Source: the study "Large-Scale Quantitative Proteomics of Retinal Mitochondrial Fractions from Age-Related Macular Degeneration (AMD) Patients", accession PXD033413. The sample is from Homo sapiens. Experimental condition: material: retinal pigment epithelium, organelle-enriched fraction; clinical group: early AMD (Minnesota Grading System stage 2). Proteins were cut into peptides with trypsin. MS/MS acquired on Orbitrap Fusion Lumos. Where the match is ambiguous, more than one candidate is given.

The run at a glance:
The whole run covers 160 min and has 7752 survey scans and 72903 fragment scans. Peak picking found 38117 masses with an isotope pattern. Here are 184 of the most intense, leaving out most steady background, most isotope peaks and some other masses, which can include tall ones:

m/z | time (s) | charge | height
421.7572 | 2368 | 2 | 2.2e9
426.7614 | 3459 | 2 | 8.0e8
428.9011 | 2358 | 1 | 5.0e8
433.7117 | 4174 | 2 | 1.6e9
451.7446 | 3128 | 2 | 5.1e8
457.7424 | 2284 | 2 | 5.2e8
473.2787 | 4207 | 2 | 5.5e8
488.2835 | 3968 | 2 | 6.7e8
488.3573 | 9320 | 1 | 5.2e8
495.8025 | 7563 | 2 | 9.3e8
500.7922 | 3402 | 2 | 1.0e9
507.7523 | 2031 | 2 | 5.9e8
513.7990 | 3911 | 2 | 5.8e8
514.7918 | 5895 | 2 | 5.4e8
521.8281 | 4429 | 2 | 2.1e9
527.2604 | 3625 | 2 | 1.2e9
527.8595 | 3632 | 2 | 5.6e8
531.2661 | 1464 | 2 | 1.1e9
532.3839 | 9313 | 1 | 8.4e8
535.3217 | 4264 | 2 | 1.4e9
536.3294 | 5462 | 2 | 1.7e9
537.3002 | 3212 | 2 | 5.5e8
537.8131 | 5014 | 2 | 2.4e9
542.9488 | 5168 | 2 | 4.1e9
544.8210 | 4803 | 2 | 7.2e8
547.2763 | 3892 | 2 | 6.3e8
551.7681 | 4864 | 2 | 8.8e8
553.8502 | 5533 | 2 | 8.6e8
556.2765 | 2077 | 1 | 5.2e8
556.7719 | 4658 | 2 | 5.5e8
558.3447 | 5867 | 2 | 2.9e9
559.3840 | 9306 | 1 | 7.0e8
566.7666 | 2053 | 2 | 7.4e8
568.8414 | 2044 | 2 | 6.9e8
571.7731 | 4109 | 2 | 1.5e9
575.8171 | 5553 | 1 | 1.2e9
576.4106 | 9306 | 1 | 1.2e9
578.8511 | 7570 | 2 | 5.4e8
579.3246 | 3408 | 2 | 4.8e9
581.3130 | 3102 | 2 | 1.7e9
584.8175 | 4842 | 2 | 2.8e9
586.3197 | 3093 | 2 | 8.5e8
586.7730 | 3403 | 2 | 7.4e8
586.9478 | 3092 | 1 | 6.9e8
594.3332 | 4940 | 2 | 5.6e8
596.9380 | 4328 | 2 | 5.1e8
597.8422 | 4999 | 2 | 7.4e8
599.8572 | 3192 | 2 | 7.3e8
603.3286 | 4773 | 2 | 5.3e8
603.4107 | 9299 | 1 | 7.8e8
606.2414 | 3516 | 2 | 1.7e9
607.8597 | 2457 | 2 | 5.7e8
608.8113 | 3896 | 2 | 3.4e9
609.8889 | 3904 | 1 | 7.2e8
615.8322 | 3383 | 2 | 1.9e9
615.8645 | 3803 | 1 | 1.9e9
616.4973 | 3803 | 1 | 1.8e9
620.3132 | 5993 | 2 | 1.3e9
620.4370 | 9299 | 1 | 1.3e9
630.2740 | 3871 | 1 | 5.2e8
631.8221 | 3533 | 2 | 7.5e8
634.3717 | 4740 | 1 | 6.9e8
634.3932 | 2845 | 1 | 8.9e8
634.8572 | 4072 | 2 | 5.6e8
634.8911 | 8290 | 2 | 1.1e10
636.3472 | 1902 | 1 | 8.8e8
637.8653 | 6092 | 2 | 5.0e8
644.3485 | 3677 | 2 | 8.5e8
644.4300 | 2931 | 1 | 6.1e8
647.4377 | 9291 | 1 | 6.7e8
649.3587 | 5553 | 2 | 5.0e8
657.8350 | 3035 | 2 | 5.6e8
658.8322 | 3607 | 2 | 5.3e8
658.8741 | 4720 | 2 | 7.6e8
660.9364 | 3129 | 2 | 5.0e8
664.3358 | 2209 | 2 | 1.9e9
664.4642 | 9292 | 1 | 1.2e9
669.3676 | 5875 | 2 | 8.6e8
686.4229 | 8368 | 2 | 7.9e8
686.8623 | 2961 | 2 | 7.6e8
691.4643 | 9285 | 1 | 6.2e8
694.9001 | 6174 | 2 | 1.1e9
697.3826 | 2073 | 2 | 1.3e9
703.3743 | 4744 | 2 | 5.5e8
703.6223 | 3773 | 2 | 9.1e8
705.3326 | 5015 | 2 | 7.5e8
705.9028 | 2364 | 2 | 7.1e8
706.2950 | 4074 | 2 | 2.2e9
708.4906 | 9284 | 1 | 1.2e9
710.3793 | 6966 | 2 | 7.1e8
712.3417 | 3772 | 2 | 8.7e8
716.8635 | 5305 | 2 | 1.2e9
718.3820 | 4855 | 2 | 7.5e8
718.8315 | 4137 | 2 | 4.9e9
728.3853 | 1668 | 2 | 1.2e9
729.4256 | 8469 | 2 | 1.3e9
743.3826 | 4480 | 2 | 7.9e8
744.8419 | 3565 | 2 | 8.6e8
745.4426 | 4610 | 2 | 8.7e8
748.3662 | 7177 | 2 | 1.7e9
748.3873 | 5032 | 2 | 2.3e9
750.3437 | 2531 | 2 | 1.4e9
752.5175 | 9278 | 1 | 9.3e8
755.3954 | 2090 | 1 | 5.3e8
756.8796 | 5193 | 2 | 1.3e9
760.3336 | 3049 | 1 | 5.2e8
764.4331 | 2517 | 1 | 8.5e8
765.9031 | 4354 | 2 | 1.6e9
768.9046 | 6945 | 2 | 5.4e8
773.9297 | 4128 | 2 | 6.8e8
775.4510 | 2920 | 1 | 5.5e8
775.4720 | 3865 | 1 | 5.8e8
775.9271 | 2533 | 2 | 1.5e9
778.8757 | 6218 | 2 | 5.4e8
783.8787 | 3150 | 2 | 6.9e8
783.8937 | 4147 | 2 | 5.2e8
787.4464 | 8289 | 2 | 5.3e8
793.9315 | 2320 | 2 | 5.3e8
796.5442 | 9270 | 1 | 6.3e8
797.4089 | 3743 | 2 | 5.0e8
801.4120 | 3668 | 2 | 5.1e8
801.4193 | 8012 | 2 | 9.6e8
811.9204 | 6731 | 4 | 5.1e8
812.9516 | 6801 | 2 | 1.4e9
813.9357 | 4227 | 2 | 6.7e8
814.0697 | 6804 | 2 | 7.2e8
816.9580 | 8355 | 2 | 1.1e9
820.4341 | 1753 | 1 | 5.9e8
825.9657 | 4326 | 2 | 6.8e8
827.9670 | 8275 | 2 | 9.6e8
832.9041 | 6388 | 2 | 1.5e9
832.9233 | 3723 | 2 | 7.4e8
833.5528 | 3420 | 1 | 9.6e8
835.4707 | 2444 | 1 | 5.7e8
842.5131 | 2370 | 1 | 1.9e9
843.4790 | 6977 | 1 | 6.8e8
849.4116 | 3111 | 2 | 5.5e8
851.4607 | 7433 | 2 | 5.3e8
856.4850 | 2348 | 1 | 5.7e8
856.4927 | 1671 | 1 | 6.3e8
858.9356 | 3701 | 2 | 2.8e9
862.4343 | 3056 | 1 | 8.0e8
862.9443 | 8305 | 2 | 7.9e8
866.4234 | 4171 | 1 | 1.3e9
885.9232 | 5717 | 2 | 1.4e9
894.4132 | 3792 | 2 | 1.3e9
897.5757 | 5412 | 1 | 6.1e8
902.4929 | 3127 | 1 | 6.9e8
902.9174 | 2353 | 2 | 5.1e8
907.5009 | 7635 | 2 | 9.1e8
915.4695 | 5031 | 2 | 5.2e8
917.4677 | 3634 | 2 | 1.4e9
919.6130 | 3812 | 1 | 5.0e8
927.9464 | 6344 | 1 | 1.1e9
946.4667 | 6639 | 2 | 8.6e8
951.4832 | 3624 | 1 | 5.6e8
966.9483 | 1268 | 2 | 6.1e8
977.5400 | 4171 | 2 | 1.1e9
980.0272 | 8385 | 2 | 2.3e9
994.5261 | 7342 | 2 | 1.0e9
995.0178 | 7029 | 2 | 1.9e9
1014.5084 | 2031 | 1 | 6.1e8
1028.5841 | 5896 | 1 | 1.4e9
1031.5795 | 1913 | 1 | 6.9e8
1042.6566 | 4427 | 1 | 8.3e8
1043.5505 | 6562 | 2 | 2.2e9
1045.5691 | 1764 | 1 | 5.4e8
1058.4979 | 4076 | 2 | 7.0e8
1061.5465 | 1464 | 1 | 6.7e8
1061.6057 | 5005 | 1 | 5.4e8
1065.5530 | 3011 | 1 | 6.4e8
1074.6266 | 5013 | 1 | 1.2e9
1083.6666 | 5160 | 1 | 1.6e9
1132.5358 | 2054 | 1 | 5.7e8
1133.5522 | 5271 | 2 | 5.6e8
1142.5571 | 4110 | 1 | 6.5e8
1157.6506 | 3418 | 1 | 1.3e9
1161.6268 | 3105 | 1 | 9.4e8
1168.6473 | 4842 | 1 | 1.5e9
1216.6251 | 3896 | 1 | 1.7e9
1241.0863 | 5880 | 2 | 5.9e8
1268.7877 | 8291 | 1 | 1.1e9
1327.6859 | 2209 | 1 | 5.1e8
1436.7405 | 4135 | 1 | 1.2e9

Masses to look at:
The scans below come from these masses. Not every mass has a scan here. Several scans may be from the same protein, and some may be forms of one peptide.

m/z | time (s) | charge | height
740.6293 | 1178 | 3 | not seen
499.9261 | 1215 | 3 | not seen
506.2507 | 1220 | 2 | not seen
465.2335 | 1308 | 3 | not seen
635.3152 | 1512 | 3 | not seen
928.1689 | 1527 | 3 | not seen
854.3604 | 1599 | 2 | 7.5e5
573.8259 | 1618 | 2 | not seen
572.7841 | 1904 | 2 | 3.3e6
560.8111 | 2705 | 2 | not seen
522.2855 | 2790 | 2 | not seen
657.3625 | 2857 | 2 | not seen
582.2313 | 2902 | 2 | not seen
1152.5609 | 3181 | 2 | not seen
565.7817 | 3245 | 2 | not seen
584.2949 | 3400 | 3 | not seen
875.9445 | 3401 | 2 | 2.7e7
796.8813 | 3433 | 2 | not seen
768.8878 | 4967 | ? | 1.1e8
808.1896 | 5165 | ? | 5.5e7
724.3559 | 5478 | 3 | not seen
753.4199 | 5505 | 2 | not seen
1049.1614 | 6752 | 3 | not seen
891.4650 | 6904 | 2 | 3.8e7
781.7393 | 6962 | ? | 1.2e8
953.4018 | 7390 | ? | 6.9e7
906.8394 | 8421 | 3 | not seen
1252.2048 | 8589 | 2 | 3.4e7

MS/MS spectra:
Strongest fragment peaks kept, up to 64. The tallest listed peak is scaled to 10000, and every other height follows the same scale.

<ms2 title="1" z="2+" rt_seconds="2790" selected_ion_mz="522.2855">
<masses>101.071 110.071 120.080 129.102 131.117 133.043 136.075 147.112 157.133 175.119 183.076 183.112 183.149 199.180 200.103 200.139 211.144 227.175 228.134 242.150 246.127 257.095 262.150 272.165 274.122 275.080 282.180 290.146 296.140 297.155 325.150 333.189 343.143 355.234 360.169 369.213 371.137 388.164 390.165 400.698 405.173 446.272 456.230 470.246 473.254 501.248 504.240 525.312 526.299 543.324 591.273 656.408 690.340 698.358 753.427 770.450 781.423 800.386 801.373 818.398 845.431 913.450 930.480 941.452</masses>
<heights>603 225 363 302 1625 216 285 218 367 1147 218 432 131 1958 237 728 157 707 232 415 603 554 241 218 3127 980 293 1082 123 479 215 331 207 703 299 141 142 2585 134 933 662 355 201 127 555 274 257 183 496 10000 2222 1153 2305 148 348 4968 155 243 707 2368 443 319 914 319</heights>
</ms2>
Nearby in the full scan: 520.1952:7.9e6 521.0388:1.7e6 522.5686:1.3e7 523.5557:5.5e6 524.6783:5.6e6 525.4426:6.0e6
Peptide: LC(cam)NIPLASR - 99%
Assignments:
- y5, 543.324
- y7, 770.450
- b2, 274.122
- b3, 388.164
- y6, 656.408
- y1, 175.119
- int C(cam)N, 275.080
- y8, 930.480
- int NI-CO, 200.139
- a2, 246.127
- a4, 473.254
- y5-NH3, 526.299
- y4, 446.272
- y7-NH3, 753.427
- y3, 333.189
- y8-NH3, 913.450
- a3, 360.169
- int PLA, 282.180
- b4, 501.248
- y2, 262.150
- int NI, 228.134
- y5++, 272.165
- immonium C(cam), 133.043
- y5-H2O, 525.312
- int IP, 211.144
- b3-NH3, 371.137
- int PLAS, 369.213
- int IP-CO, 183.149

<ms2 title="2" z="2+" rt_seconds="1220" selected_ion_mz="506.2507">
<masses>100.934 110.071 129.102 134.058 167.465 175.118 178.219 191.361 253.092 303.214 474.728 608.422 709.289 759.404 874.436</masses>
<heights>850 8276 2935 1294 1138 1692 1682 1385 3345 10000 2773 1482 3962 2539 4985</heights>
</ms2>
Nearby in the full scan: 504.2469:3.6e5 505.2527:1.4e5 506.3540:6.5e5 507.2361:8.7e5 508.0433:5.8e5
Peptide: HDQNVDKR - 98%
Assignments:
- y2, 303.214
- immonium H, 110.071
- y7, 874.436
- b6, 709.289
- b2, 253.092
- y6, 759.404
- y1, 175.118

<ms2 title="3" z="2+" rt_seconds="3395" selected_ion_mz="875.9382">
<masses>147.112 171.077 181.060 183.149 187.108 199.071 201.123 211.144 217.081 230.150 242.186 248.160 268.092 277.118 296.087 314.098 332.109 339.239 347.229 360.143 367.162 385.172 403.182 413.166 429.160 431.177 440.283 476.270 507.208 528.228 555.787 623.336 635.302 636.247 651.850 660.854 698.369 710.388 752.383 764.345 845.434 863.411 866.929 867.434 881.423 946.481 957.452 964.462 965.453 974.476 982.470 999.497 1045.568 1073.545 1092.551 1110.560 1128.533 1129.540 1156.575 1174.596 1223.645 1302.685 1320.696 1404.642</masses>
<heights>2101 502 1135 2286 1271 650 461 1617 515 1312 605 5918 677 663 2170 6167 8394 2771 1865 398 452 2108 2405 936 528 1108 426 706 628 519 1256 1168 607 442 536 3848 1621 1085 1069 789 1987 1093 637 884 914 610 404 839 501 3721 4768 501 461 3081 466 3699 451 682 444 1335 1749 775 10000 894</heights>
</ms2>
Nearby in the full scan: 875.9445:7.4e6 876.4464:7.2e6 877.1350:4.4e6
Peptide: ESDVPLKTEEFEVTK - 99%
Assignments:
- y11, 1320.696
- b3, 332.109
- b3-H2O, 314.098
- y2, 248.160
- y8, 982.470
- y11++, 660.854
- y9, 1110.560
- int PLK, 339.239
- a4, 403.182
- int PL-CO, 183.149
- y1, 147.112
- y3, 347.229
- y10, 1223.645
- int PLKTEE, 698.369
- int PL, 211.144
- y2-H2O, 230.150
- y9++, 555.787
- y5, 623.336
- b4, 431.177
- y7-H2O, 863.411
- y12++, 710.388
- y6, 752.383
- b4-H2O, 413.166
- y7, 881.423
- b12, 1404.642
- parent-NH3++, 867.434
- y8-H2O, 964.462
- y11-H2O, 1302.685
- y4, 476.270
- int EF, 277.118
- b2-H2O, 199.071
- parent-H2O++, 866.929
- int TEEF, 507.208
- int LK, 242.186
- y11-H2O++, 651.850
- b5, 528.228
- b2, 217.081
- y8-NH3, 965.453
- b9, 999.497
- y9-H2O, 1092.551
- int VT, 201.123
- b10, 1128.533
- int PLKT, 440.283

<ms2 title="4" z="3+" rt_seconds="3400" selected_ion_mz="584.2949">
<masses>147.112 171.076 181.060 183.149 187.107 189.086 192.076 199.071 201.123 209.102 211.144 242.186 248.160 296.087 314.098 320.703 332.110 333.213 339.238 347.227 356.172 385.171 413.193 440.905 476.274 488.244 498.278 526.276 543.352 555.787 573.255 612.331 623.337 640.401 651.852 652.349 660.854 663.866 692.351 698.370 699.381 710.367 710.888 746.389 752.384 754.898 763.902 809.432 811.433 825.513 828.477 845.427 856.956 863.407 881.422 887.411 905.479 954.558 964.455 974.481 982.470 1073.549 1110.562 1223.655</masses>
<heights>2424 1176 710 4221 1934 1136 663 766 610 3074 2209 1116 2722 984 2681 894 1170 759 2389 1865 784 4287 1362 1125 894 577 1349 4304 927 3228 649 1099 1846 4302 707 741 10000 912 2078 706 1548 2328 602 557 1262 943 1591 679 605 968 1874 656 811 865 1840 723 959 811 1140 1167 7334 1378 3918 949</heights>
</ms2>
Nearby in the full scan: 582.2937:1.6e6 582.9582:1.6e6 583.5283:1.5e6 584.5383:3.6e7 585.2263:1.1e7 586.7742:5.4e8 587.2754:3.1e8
Same neutral mass as scan 3, in a different charge state and at about the same time. Recurring here: scan 3's y5, y6, y7, y8, y9, y9++, y10 and y11++.
Peptide: ESDVPLKTEEFEVTK - 99%
Assignments:
- y11++, 660.854
- y8, 982.470
- int PL-CO, 183.149
- y9, 1110.562
- y9++, 555.787
- y2, 248.160
- b3-H2O, 314.098
- y1, 147.112
- int PLK, 339.238
- int PL, 211.144
- y3, 347.227
- y5, 623.337
- y7, 881.422
- y6, 752.384
- b3, 332.110
- y8-H2O, 964.455
- a2, 189.086
- int LK, 242.186
- y10++, 612.331
- y10, 1223.655
- y4, 476.274
- y7-H2O, 863.407
- b2-H2O, 199.071
- y11-NH3++, 652.349
- y11-H2O++, 651.852
- int PLKTEE, 698.370
- int VT, 201.123

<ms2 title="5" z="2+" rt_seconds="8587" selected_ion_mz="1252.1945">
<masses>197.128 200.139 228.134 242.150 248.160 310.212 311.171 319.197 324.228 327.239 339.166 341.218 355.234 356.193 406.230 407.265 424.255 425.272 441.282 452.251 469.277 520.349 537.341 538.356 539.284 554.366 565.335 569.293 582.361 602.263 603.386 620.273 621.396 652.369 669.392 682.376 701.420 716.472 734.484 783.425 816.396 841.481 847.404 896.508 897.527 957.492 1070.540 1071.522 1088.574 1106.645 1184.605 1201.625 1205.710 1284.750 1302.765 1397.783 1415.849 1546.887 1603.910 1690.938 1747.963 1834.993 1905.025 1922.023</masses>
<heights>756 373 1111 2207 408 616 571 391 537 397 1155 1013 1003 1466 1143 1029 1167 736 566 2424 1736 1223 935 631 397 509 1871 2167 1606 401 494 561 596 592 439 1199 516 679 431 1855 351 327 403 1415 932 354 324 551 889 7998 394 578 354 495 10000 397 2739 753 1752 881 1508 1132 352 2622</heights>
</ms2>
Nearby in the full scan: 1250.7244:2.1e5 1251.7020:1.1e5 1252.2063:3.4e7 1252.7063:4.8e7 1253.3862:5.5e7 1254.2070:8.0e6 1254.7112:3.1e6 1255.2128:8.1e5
Peptide: GAILNISSGSGMLPVPLLTIYSATK - 99%
Assignments:
- y12, 1302.765
- y10, 1106.645
- y13, 1415.849
- y19, 1922.023
- b5-NH3, 452.251
- b3, 242.150
- y5, 569.293
- b6-NH3, 565.335
- y7, 783.425
- y15, 1603.910
- b5, 469.277
- b6, 582.361
- y17, 1747.963
- y8, 896.508
- int PVPLL, 520.349
- y6, 682.376
- y4, 406.230
- y18, 1834.993
- int LN, 228.134
- int LPVP, 407.265
- int ILN, 341.218
- b4, 355.234
- y16, 1690.938
- int PV, 197.128
- y14, 1546.887
- int PLLT, 425.272
- int PLLTI, 538.356
- int LPV, 310.212
- int PVPLLT, 621.396
- b7-NH3, 652.369
- b13, 1201.625
- a5, 441.282
- b12-NH3, 1071.522
- int PLL, 324.228
- int PLLTIY, 701.420
- a6, 554.366
- y12-H2O, 1284.750
- b7, 669.392
- y2, 248.160
- a4, 327.239
- b13-NH3, 1184.605
- y3, 319.197
- int LN-CO, 200.139
- b11, 957.492
- y11, 1205.710

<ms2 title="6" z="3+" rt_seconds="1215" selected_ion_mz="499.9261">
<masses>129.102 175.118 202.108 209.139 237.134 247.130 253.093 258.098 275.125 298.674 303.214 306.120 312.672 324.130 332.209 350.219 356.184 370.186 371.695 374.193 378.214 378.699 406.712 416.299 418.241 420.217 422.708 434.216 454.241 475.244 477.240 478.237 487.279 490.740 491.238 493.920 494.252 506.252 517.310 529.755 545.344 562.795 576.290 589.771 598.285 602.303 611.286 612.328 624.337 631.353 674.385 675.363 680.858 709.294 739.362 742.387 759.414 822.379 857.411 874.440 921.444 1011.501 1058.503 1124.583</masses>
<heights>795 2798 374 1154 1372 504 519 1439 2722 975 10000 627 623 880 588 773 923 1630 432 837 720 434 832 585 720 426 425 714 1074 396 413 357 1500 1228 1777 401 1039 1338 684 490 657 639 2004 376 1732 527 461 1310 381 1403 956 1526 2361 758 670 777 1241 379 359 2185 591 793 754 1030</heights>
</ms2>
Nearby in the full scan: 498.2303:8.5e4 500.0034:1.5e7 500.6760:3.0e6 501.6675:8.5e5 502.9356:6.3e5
Compared with scan 2, the neutral mass is about 486.27 Da heavier. Shared peaks include that scan's y1, y2, y6 and y7. Moved by the same mass: that scan's b2 to 739.362 (b6 here).
Peptide: HHVLHDQNVDKR - 99%
Assignments:
- y2, 303.214
- y1, 175.118
- b2, 275.125
- y11++, 680.858
- y7, 874.440
- b8++, 491.238
- b10++, 598.285
- b6++, 370.186
- b4, 487.279
- y5, 631.353
- int HV, 237.134
- y8++, 506.252
- y10++, 612.328
- y6, 759.414
- int HV-CO, 209.139
- y11+++, 454.241
- parent-NH3+++, 494.252
- y9, 1124.583
- b3-H2O, 356.184
- b3, 374.193
- y8, 1011.501
- y6-NH3, 742.387
- int HVL, 350.219
- y3, 418.241
- b7++, 434.216
- y4, 517.310
- b6, 739.362
- y9++, 562.795
- b5++, 312.672
- int HD, 253.093
- a2, 247.130
- y6-NH3++, 371.695
- parent-H2O+++, 493.920
- b5, 624.337
- b10-NH3++, 589.771
- y7-NH3, 857.411
Further peaks fit a co-eluting peptide: EGHVTYHR [z=2] - b3 324.130, y3 475.244, y4 576.290, y5 675.363

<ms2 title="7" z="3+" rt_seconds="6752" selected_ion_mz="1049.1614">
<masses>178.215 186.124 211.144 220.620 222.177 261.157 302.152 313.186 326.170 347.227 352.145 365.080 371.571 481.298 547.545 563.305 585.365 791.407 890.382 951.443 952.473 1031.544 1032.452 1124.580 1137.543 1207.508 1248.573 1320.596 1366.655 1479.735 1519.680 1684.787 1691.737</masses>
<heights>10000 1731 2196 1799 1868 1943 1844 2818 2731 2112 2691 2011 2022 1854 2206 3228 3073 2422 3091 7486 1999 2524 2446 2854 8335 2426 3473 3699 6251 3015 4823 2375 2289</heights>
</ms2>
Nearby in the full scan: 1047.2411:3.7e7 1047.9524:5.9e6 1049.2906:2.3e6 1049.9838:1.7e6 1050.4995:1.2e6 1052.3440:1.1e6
Peptide: GQFHEYQESTIGAAFLTQSVC(cam)LDDTTVK - 90%
Assignments:
- y10, 1137.543
- y8, 951.443
- y12, 1366.655
- b14, 1519.680
- b11, 1320.596
- y11-NH3, 1248.573
- y5, 563.305
- b7, 890.382
- y13, 1479.735
- int IGAA, 313.186
- b10, 1207.508
- y7, 791.407
- y3, 347.227

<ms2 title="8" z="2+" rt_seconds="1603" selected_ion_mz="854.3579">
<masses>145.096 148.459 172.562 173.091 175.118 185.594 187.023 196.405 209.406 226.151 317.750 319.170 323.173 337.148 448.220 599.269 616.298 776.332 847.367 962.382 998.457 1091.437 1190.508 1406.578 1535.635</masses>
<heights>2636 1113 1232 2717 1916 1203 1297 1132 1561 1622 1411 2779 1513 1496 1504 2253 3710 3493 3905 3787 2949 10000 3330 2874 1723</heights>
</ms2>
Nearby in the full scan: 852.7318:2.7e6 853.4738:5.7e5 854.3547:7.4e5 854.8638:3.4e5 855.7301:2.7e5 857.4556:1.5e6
Peptide: TAEDTVEDAC(cam)PAEGSR - 99%
Assignments:
- y10, 1091.437
- y8, 847.367
- y9, 962.382
- y6, 616.298
- y7, 776.332
- y11, 1190.508
- y13, 1406.578
- y3, 319.170
- b2, 173.091
- a2, 145.096
- b6-H2O, 599.269
- y1, 175.118
- y14, 1535.635

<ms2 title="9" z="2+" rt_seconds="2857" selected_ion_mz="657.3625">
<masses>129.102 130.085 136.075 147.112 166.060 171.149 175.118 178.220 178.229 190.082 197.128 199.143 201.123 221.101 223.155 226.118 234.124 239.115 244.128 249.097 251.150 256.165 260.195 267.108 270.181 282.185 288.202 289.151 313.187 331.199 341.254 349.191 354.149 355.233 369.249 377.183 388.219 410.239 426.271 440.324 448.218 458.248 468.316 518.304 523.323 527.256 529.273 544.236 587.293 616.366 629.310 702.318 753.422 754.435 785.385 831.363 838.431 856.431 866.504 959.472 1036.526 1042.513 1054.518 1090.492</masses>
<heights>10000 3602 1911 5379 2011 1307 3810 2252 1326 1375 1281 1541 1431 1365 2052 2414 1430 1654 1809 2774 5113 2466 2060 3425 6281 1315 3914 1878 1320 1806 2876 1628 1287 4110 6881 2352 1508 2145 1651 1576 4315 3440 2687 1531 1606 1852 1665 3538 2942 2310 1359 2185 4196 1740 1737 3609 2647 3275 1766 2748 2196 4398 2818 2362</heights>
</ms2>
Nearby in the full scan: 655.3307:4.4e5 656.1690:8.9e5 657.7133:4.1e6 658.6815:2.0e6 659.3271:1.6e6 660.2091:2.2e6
Peptide: (pyro)-QPAPAIHSAPTIK - 98%
Assignments:
- y1-H2O, 129.102
- y1, 147.112
- b5, 448.218
- y7, 753.422
- y1-NH3, 130.085
- b9, 856.431
- b11, 1054.518
- b9-H2O, 838.431
- b4, 377.183
- y6, 616.366
- b11-H2O, 1036.526
- y2, 260.195
- y8, 866.504
- b8, 785.385

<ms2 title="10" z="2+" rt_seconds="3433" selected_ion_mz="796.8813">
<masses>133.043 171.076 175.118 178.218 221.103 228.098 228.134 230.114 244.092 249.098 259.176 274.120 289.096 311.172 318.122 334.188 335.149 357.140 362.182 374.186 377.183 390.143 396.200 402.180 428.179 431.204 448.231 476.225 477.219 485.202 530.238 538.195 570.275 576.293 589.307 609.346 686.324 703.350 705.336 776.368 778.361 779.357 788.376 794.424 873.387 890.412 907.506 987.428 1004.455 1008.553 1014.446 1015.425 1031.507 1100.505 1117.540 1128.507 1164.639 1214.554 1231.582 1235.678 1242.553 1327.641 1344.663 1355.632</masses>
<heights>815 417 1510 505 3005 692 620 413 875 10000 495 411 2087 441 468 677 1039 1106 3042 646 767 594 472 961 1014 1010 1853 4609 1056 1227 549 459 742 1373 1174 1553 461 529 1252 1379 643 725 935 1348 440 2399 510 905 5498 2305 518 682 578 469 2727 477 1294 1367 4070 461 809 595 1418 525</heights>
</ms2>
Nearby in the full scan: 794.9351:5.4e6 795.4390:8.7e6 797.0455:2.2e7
Peptide: (pyro)-QHLNLNNAEQLC(cam)R - 99%
Assignments:
- b2, 249.098
- y8, 1004.455
- b4, 476.225
- y10, 1231.582
- b3, 362.182
- a2, 221.103
- y9, 1117.540
- y7, 890.412
- y3, 448.231
- y1, 175.118
- y11, 1344.663
- y6, 776.368
- y4, 576.293
- y10-NH3, 1214.554
- y5, 705.336
- b5, 589.307
- y2, 335.149
- y3-NH3, 431.204
- int QLC(cam), 402.180
- parent-NH3++, 788.376
- y8-NH3, 987.428
- immonium C(cam), 133.043
- a3, 334.188
- int LN, 228.134
- y11-NH3, 1327.641
- b6, 703.350
- b10-NH3, 1128.507
- y9-NH3, 1100.505
- y2-NH3, 318.122
- b6-NH3, 686.324
- y7-NH3, 873.387
- int LC(cam), 274.120

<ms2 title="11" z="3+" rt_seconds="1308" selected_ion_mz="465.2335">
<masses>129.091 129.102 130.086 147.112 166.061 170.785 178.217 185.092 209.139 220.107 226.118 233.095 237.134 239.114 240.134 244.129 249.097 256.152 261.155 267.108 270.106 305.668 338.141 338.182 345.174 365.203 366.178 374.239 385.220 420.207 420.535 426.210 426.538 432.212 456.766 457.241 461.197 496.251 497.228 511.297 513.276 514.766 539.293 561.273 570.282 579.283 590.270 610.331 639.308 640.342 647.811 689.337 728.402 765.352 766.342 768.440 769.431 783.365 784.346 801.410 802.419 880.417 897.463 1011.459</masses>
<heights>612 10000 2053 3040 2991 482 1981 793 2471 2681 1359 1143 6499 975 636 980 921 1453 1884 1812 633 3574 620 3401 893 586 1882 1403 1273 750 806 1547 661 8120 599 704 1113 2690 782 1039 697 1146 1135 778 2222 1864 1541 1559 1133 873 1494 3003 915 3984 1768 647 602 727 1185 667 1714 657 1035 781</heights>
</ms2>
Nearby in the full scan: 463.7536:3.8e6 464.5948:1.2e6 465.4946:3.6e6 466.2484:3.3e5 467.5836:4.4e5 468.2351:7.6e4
Peptide: VHEMEKEHLNK - 99%
Assignments:
- y1-H2O, 129.102
- y10+++, 432.212
- b2, 237.134
- a3, 338.182
- y1, 147.112
- a2, 209.139
- y9-H2O++, 570.282
- y1-NH3, 130.086
- y2, 261.155
- b3, 366.178
- y9++, 579.283
- y10++, 647.811
- y4++, 256.152
- y3, 374.239
- y8++, 514.766
- y10-NH3++, 639.308
- y4, 511.297
- y7, 897.463
- y2-NH3, 244.129
- y5, 640.342
- y6, 768.440

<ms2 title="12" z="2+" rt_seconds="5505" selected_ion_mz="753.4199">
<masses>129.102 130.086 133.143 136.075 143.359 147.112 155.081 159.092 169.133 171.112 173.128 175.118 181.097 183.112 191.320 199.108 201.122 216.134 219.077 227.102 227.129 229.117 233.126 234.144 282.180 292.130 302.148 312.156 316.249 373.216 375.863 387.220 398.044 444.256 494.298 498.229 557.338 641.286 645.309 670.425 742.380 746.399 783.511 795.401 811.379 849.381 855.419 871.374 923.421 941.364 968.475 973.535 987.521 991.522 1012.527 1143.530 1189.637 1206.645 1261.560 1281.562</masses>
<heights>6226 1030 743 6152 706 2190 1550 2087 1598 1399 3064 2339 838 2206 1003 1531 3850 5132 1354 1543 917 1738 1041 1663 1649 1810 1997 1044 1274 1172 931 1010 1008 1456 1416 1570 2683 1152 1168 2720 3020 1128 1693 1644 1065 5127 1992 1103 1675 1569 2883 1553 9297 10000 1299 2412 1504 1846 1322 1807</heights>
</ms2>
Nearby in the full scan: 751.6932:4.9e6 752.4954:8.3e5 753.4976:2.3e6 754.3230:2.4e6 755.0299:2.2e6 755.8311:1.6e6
Peptide: VTVSKPVWDFLSK - 99%
Assignments:
- y8, 991.522
- y1-H2O, 129.102
- y2-H2O, 216.134
- b2, 201.122
- a2, 173.128
- b2-H2O, 183.112
- y1, 147.112
- immonium W, 159.092
- y10, 1206.645
- y2, 234.144
- b3-H2O, 282.180
- y6, 795.401
- int PVWD, 498.229
- y10-NH3, 1189.637
- y4, 494.298
- y1-NH3, 130.086
- b4, 387.220

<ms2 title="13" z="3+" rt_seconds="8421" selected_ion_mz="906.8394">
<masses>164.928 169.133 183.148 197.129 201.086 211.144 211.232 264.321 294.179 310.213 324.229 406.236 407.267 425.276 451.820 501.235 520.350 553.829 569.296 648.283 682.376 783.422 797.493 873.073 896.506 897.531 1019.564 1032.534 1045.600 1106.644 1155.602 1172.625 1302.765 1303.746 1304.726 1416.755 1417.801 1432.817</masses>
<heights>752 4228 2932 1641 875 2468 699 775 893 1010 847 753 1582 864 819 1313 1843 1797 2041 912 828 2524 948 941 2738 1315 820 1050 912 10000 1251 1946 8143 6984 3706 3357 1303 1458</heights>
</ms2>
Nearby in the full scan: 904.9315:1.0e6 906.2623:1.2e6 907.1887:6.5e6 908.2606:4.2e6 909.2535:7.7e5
Relative to scan 5, this peptide measures about 215.12 Da heavier. Recurring here: that scan's y4, y5, y6, y7, y8, y10 and y12. Moved by the same mass: scan 5's b6 to 797.493 (b8 here), b11 to 1172.625 (b13 here), b13 to 1416.755 (b15 here).
Peptide: SKGAILNISSGSGMLPVPLLTIYSATK - 90%
Assignments:
- y10, 1106.644
- y12, 1302.765
- int PV-CO, 169.133
- b15, 1416.755
- int LP-CO, 183.148
- y8, 896.506
- y7, 783.422
- int LP, 211.144
- y5, 569.296
- b13, 1172.625
- int PVPLL, 520.350
- y10++, 553.829
- int PV, 197.129
- int LPVP, 407.267
- b13-NH3, 1155.602
- int LPV, 310.213
- b8, 797.493
- int PVP, 294.179
- int PLLT, 425.276
- int PLL, 324.229
- y6, 682.376
- y4, 406.236

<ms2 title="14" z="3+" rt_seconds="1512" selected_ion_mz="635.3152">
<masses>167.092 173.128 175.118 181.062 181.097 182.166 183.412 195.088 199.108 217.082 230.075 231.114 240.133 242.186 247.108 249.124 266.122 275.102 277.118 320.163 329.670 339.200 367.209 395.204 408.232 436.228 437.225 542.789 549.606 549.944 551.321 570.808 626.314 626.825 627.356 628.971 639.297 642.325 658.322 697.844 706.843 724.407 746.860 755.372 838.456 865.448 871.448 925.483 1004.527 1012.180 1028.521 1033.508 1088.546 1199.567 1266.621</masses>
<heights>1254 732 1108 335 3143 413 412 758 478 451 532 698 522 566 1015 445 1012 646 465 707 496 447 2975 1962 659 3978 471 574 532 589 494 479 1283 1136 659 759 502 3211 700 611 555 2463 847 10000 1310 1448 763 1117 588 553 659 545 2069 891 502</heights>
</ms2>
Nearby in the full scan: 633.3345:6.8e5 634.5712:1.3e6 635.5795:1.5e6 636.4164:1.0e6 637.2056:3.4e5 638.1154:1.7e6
Peptide: SLGHPEPLSN(deam)GRPQGNSR - 90%
Assignments:
- y14++, 755.372
- y8++, 436.228
- y12++, 642.325
- a4, 367.209
- b4, 395.204
- int GH-CO, 167.092
- y1, 175.118
- y14-NH3++, 746.860
- y8, 871.448
- int GH, 195.088
- a2, 173.128
- y6, 658.322
- y13-H2O++, 697.844
- y15+++ isotope, 549.944
- y13++, 706.843
- b10, 1033.508
- y15+++, 549.606
- b3-H2O, 240.133
- y12-NH3, 1266.621
- int PEPLSN(deam), 639.297
- y6++, 329.670

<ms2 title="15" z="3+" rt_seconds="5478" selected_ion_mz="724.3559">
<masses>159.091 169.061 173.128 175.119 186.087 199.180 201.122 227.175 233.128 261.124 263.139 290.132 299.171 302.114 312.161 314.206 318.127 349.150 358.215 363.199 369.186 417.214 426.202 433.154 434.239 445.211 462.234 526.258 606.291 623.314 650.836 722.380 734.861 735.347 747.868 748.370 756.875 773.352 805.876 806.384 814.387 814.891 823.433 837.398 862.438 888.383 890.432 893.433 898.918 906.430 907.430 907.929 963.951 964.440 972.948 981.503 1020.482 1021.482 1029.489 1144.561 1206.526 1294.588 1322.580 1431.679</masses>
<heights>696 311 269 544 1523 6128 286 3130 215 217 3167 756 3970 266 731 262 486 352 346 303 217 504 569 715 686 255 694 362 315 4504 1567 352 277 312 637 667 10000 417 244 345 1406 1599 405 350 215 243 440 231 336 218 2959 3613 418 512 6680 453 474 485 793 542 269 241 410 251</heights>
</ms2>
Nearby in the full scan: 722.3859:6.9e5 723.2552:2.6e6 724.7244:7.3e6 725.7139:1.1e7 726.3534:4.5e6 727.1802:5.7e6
Peptide: LIMWDPDRYGTTVPYTSR - 99%
Assignments:
- y13++, 756.875
- y16++, 972.948
- a2, 199.180
- y5, 623.314
- y15++ isotope, 907.929
- b2, 227.175
- y15++, 907.430
- b14-NH3++, 814.891
- y11++, 650.836
- y14++, 814.387
- y17++, 1029.489
- int MW-CO, 290.132
- y5++, 312.161
- int MWD, 433.154
- immonium W, 159.091
- y13-H2O++ isotope, 748.370
- y13-H2O++, 747.868
- y1, 175.119
- y10, 1144.561
- y16-NH3++, 964.440
- int MW, 318.127
- y17-H2O++, 1020.482
- y9, 981.503
- y16-H2O++, 963.951
- y7, 823.433
- y4, 526.258
- y6, 722.380
- b3, 358.215
- y14-NH3++ isotope, 806.384
- y15-NH3++, 898.918
- y5-NH3, 606.291
- y3, 363.199
- int TV, 201.122
- int TV-CO, 173.128
- int WD, 302.114
- b12-H2O, 1431.679
- y14-NH3++, 805.876
- int PDR, 369.186
- int PY, 261.124
- int PY-CO, 233.128

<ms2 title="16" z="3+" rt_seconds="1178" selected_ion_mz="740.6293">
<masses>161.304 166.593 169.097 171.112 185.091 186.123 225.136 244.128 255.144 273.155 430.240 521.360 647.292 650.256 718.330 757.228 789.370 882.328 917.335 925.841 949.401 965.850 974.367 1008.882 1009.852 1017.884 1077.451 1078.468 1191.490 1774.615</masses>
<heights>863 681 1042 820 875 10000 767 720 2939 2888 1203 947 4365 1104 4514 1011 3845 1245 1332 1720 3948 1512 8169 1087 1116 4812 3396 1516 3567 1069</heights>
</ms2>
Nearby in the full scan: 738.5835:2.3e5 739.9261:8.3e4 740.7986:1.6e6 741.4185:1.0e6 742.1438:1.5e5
Peptide: GKSPSDC(cam)C(cam)HNQC(cam)AAGC(cam)TGPR - 99%
Assignments:
- b2, 186.123
- y17++, 974.367
- y18++, 1017.884
- y7, 718.330
- y6, 647.292
- y9, 949.401
- y8, 789.370
- y11, 1191.490
- y10, 1077.451
- b3-H2O, 255.144
- b3, 273.155
- y16++, 925.841
- b18-H2O++, 965.850
- y16-NH3++, 917.335
- y15++, 882.328
- y4, 430.240
- y18-H2O++, 1008.882
- b2-NH3, 169.097
- int SP, 185.091

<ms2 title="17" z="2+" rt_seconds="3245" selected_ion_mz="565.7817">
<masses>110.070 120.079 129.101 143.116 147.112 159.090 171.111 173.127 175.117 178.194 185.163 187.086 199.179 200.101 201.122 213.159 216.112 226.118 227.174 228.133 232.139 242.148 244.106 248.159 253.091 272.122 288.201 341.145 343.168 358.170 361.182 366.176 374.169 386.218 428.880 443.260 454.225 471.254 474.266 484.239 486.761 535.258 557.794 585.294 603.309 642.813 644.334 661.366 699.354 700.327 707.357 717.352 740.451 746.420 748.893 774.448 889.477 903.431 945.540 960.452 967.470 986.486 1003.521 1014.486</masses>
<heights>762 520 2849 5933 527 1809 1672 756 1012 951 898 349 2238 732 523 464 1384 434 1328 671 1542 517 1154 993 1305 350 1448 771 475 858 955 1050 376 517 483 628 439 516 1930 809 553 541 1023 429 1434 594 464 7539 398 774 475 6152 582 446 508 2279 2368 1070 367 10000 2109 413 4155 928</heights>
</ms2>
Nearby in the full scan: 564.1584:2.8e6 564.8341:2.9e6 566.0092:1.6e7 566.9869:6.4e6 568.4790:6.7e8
Peptide: AVGWNELEGR - 99%
Assignments:
- y8, 960.452
- y6, 717.352
- a2, 143.116
- y4, 474.266
- immonium W, 159.090
- b2, 171.111
- y2, 232.139
- y5, 603.309
- int GW-CO, 216.112
- int GW, 244.106
- y7, 903.431
- y1, 175.117
- y3, 361.182
- y6-NH3, 700.327
- b3, 228.133
- y3-H2O, 343.168
- y5-H2O, 585.294

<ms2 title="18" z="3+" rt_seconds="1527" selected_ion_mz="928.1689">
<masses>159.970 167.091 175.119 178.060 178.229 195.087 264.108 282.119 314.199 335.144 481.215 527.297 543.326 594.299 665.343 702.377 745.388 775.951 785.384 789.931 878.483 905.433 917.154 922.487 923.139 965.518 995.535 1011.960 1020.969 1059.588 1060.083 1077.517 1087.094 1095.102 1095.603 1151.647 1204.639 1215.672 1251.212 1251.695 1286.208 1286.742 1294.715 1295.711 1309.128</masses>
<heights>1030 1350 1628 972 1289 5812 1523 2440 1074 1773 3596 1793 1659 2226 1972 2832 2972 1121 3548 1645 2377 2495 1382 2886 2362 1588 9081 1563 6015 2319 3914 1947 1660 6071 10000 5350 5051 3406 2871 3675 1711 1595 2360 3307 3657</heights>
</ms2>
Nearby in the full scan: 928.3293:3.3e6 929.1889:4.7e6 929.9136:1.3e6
Peptide: GHSAQIAKPIRPGQHPAASPTHPSAIR - 90%
Assignments:
- y21++ isotope, 1095.603
- y19++, 995.535
- y21++, 1095.102
- b2, 195.087
- y22++, 1151.647
- y12, 1204.639
- y20++ isotope, 1060.083
- b5, 481.215
- y23++, 1215.672
- parent-NH3+++, 922.487
- y24++, 1251.212
- b3, 282.119
- y8, 878.483
- y25++, 1294.715
- y20++, 1059.588
- b6, 594.299
- b7, 665.343
- b4-H2O, 335.144
- y25-NH3++, 1286.208
- y5, 543.326
- b15++, 789.931
- y1, 175.119
- y9, 965.518
- b3-H2O, 264.108
- a2, 167.091

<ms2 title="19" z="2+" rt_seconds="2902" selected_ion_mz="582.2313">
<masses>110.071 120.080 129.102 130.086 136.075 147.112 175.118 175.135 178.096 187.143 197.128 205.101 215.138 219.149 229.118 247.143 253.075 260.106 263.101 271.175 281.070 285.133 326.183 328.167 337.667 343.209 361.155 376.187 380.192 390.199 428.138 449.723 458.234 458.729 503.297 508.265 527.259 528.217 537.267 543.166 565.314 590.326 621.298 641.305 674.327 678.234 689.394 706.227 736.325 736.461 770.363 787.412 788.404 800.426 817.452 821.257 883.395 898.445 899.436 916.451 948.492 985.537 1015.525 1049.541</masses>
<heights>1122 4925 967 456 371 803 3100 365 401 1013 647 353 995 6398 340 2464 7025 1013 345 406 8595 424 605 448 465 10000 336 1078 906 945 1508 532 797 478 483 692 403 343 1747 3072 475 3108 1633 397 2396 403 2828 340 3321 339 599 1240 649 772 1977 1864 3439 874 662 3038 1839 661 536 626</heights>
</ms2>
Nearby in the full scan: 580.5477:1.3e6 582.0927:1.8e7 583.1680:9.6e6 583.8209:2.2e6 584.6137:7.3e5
Peptide: C(pyrocam)HFDYDPAR - 75%
Assignments:
- y3, 343.209
- b2, 281.070
- a2, 253.075
- immonium F, 120.080
- y7, 883.395
- y6, 736.325
- y1, 175.118
- b4, 543.166
- b6, 821.257
- y5, 621.298
- b3, 428.138
- immonium H, 110.071
- y4, 458.234
- y3-NH3, 326.183
- int HF, 285.133
- a5, 678.234
- immonium Y, 136.075
- int FD, 263.101
- b5, 706.227

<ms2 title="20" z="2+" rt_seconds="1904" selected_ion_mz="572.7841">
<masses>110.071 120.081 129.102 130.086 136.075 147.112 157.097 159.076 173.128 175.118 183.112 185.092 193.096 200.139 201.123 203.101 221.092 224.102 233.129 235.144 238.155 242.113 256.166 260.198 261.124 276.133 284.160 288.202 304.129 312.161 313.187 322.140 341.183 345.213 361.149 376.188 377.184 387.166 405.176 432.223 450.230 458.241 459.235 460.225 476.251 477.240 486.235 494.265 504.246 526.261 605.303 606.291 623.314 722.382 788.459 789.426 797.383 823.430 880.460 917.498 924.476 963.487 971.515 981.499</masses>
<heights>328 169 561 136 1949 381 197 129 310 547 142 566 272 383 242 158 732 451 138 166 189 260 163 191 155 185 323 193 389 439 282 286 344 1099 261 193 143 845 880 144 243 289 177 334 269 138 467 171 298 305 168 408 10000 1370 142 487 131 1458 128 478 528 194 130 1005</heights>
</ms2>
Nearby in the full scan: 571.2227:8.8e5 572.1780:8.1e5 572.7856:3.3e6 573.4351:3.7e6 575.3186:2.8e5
Relative to scan 15, this peptide measures about 1026.49 Da lighter. Shared peaks include that scan's y1, y4, y5, y5++, y6, y7 and y9.
Peptide: YGTTVPYTSR - 99%
Assignments:
- y5, 623.314
- immonium Y, 136.075
- y7, 823.430
- y6, 722.382
- y9, 981.499
- b4-H2O, 405.176
- b2, 221.092
- int TT-H2O, 185.092
- y1, 175.118
- y8, 924.476
- y5++, 312.161
- y5-NH3, 606.291
- b3-H2O, 304.129
- int TV-CO, 173.128
- y4, 526.261
- b5-H2O, 504.246
- b3, 322.140
- a2, 193.096
- int TV, 201.123
- y9-H2O, 963.487
- y5-H2O, 605.303
- int TT, 203.101
- int PY, 261.124
- int TV-H2O, 183.112
- int PY-CO, 233.129
- int GT, 159.076

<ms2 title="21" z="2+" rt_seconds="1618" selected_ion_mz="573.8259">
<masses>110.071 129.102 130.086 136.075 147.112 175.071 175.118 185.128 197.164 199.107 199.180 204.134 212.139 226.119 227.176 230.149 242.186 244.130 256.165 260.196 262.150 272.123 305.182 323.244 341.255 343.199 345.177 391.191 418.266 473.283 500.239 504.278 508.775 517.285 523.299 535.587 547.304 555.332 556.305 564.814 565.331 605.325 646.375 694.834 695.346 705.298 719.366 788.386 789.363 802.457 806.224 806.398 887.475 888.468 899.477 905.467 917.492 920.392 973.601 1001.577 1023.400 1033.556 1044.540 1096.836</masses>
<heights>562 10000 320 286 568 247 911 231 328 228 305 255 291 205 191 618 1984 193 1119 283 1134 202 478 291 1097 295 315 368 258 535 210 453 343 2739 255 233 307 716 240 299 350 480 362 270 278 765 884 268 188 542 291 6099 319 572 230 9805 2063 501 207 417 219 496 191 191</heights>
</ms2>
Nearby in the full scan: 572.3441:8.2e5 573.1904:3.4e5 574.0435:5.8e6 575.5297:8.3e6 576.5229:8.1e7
Peptide: IKVSNTLESR - 99%
Assignments:
- y8, 905.467
- y7, 806.398
- y9++, 517.285
- b2, 242.186
- y2, 262.150
- b3, 341.255
- y1, 175.118
- y6, 719.366
- y9, 1033.556
- y5, 605.325
- y4, 504.278
- y3, 391.191
- y9-NH3++, 508.775
- b3-H2O, 323.244
- y7-H2O, 788.386
Further peaks fit a co-eluting peptide: TKDGVVEITGK [z=2] - y1 147.112, y2 204.134, b2 230.149, y3 305.182, b3 345.177, y4 418.266, y5 547.304, y6 646.375, y9 917.492

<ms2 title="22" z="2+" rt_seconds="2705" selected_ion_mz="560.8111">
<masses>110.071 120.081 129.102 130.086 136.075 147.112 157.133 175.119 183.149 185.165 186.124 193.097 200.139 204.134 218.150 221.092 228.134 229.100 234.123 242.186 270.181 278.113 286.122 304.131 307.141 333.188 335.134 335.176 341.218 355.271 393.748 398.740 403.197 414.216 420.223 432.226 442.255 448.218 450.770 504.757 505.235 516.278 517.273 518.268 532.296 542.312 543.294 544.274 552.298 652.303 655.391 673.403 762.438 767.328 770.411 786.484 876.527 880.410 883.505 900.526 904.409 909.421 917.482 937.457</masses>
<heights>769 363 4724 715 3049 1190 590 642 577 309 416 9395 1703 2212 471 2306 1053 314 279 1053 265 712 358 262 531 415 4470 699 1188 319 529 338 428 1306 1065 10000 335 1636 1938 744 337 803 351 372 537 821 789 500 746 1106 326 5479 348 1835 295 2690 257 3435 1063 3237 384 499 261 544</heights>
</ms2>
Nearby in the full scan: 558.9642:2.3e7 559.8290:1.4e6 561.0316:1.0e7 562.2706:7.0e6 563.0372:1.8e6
Peptide: GYNLLKPMGK - 99%
Assignments:
- y4, 432.226
- a2, 193.097
- y6, 673.403
- y1-H2O, 129.102
- b3, 335.134
- y8, 900.526
- immonium Y, 136.075
- y7, 786.484
- b2, 221.092
- y2, 204.134
- y8++, 450.770
- int NL-CO, 200.139
- b4, 448.218
- y4-H2O, 414.216
- y1, 147.112
- int NLL, 341.218
- a4, 420.223
- y8-NH3, 883.505
- int NL, 228.134
- int LK, 242.186
- b5-H2O, 543.294
- parent-NH3++, 552.298
- y1-NH3, 130.086
- int YN, 278.113
- y3, 335.176
- y9++, 532.296
- a3, 307.141
- y7++, 393.748
- b5-NH3, 544.274
- y2-H2O, 186.124
- int PMG, 286.122
- y8-NH3++, 442.255
- int LLK, 355.271
- int PM, 229.100
- b8, 917.482

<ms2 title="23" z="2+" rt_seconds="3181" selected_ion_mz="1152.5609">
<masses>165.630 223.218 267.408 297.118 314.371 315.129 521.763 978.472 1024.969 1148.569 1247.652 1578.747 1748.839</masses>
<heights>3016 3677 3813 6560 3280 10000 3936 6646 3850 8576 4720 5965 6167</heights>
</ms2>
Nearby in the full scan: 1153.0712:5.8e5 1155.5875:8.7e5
Peptide: EANIQAVDSEVGLTKEDTQEK - 90%
Assignments:
- b3, 315.129
- y10, 1148.569
- y8, 978.472
- b3-H2O, 297.118
- y16, 1748.839
- y14, 1578.747
- y11, 1247.652

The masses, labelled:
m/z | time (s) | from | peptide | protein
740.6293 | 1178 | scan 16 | GKSPSDC(cam)C(cam)HNQC(cam)AAGC(cam)TGPR | EGFR
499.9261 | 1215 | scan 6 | HHVLHDQNVDKR | OGDH
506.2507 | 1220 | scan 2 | HDQNVDKR | OGDH
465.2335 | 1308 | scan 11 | VHEMEKEHLNK | KIF5B
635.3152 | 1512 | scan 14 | SLGHPEPLSN(deam)GRPQGNSR | PSEN1
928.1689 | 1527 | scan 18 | GHSAQIAKPIRPGQHPAASPTHPSAIR | KIF5B
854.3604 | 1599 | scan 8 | TAEDTVEDAC(cam)PAEGSR | TECPR1
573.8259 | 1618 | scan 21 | IKVSNTLESR | ATP6V1E1 (or a close relative)
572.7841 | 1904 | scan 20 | YGTTVPYTSR | MPP2
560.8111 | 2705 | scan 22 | GYNLLKPMGK | VAT1
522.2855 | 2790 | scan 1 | LC(cam)NIPLASR | ZFPL1
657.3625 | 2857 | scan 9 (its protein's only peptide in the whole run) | (pyro)-QPAPAIHSAPTIK | HEATR5B (rests on one peptide)
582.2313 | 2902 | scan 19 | C(pyrocam)HFDYDPAR (uncertain) | MPP2, if the peptide is right
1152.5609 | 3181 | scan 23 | EANIQAVDSEVGLTKEDTQEK | SLK
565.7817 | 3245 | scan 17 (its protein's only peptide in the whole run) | AVGWNELEGR | PCBD1 (rests on one peptide)
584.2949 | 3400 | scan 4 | ESDVPLKTEEFEVTK | MYDGF
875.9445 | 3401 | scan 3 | ESDVPLKTEEFEVTK | MYDGF
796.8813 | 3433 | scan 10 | (pyro)-QHLNLNNAEQLC(cam)R | ABHD16A
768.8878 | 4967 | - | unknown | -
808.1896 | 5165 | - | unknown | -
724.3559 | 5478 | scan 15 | LIMWDPDRYGTTVPYTSR | MPP2
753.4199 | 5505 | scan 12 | VTVSKPVWDFLSK | DTX3
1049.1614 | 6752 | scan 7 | GQFHEYQESTIGAAFLTQSVC(cam)LDDTTVK | RAB5B
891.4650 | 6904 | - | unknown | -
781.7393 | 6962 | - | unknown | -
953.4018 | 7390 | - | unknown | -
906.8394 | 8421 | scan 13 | SKGAILNISSGSGMLPVPLLTIYSATK | HSD17B12
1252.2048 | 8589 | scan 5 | GAILNISSGSGMLPVPLLTIYSATK | HSD17B12

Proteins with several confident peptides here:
- Scans 2 and 6: 2 peptides of 2-oxoglutarate dehydrogenase complex component E1 (OGDH, Q02218). These scans cover residues 687-698 of its 1023 residues.
- Scans 5 and 13: 2 peptides of Very-long-chain 3-oxoacyl-CoA reductase (HSD17B12, Q53GQ0). These scans cover residues 180-206 of its 312 residues.
- Scans 11 and 18: 2 peptides of Kinesin-1 heavy chain (KIF5B, P33176). These scans cover residues 680-690 and 915-941 of its 963 residues.
- Scans 15 and 20: 2 peptides of MAGUK p55 subfamily member 2 (MPP2, Q14168). These scans cover residues 394-411 of its 576 residues. Scan 19 may belong here too.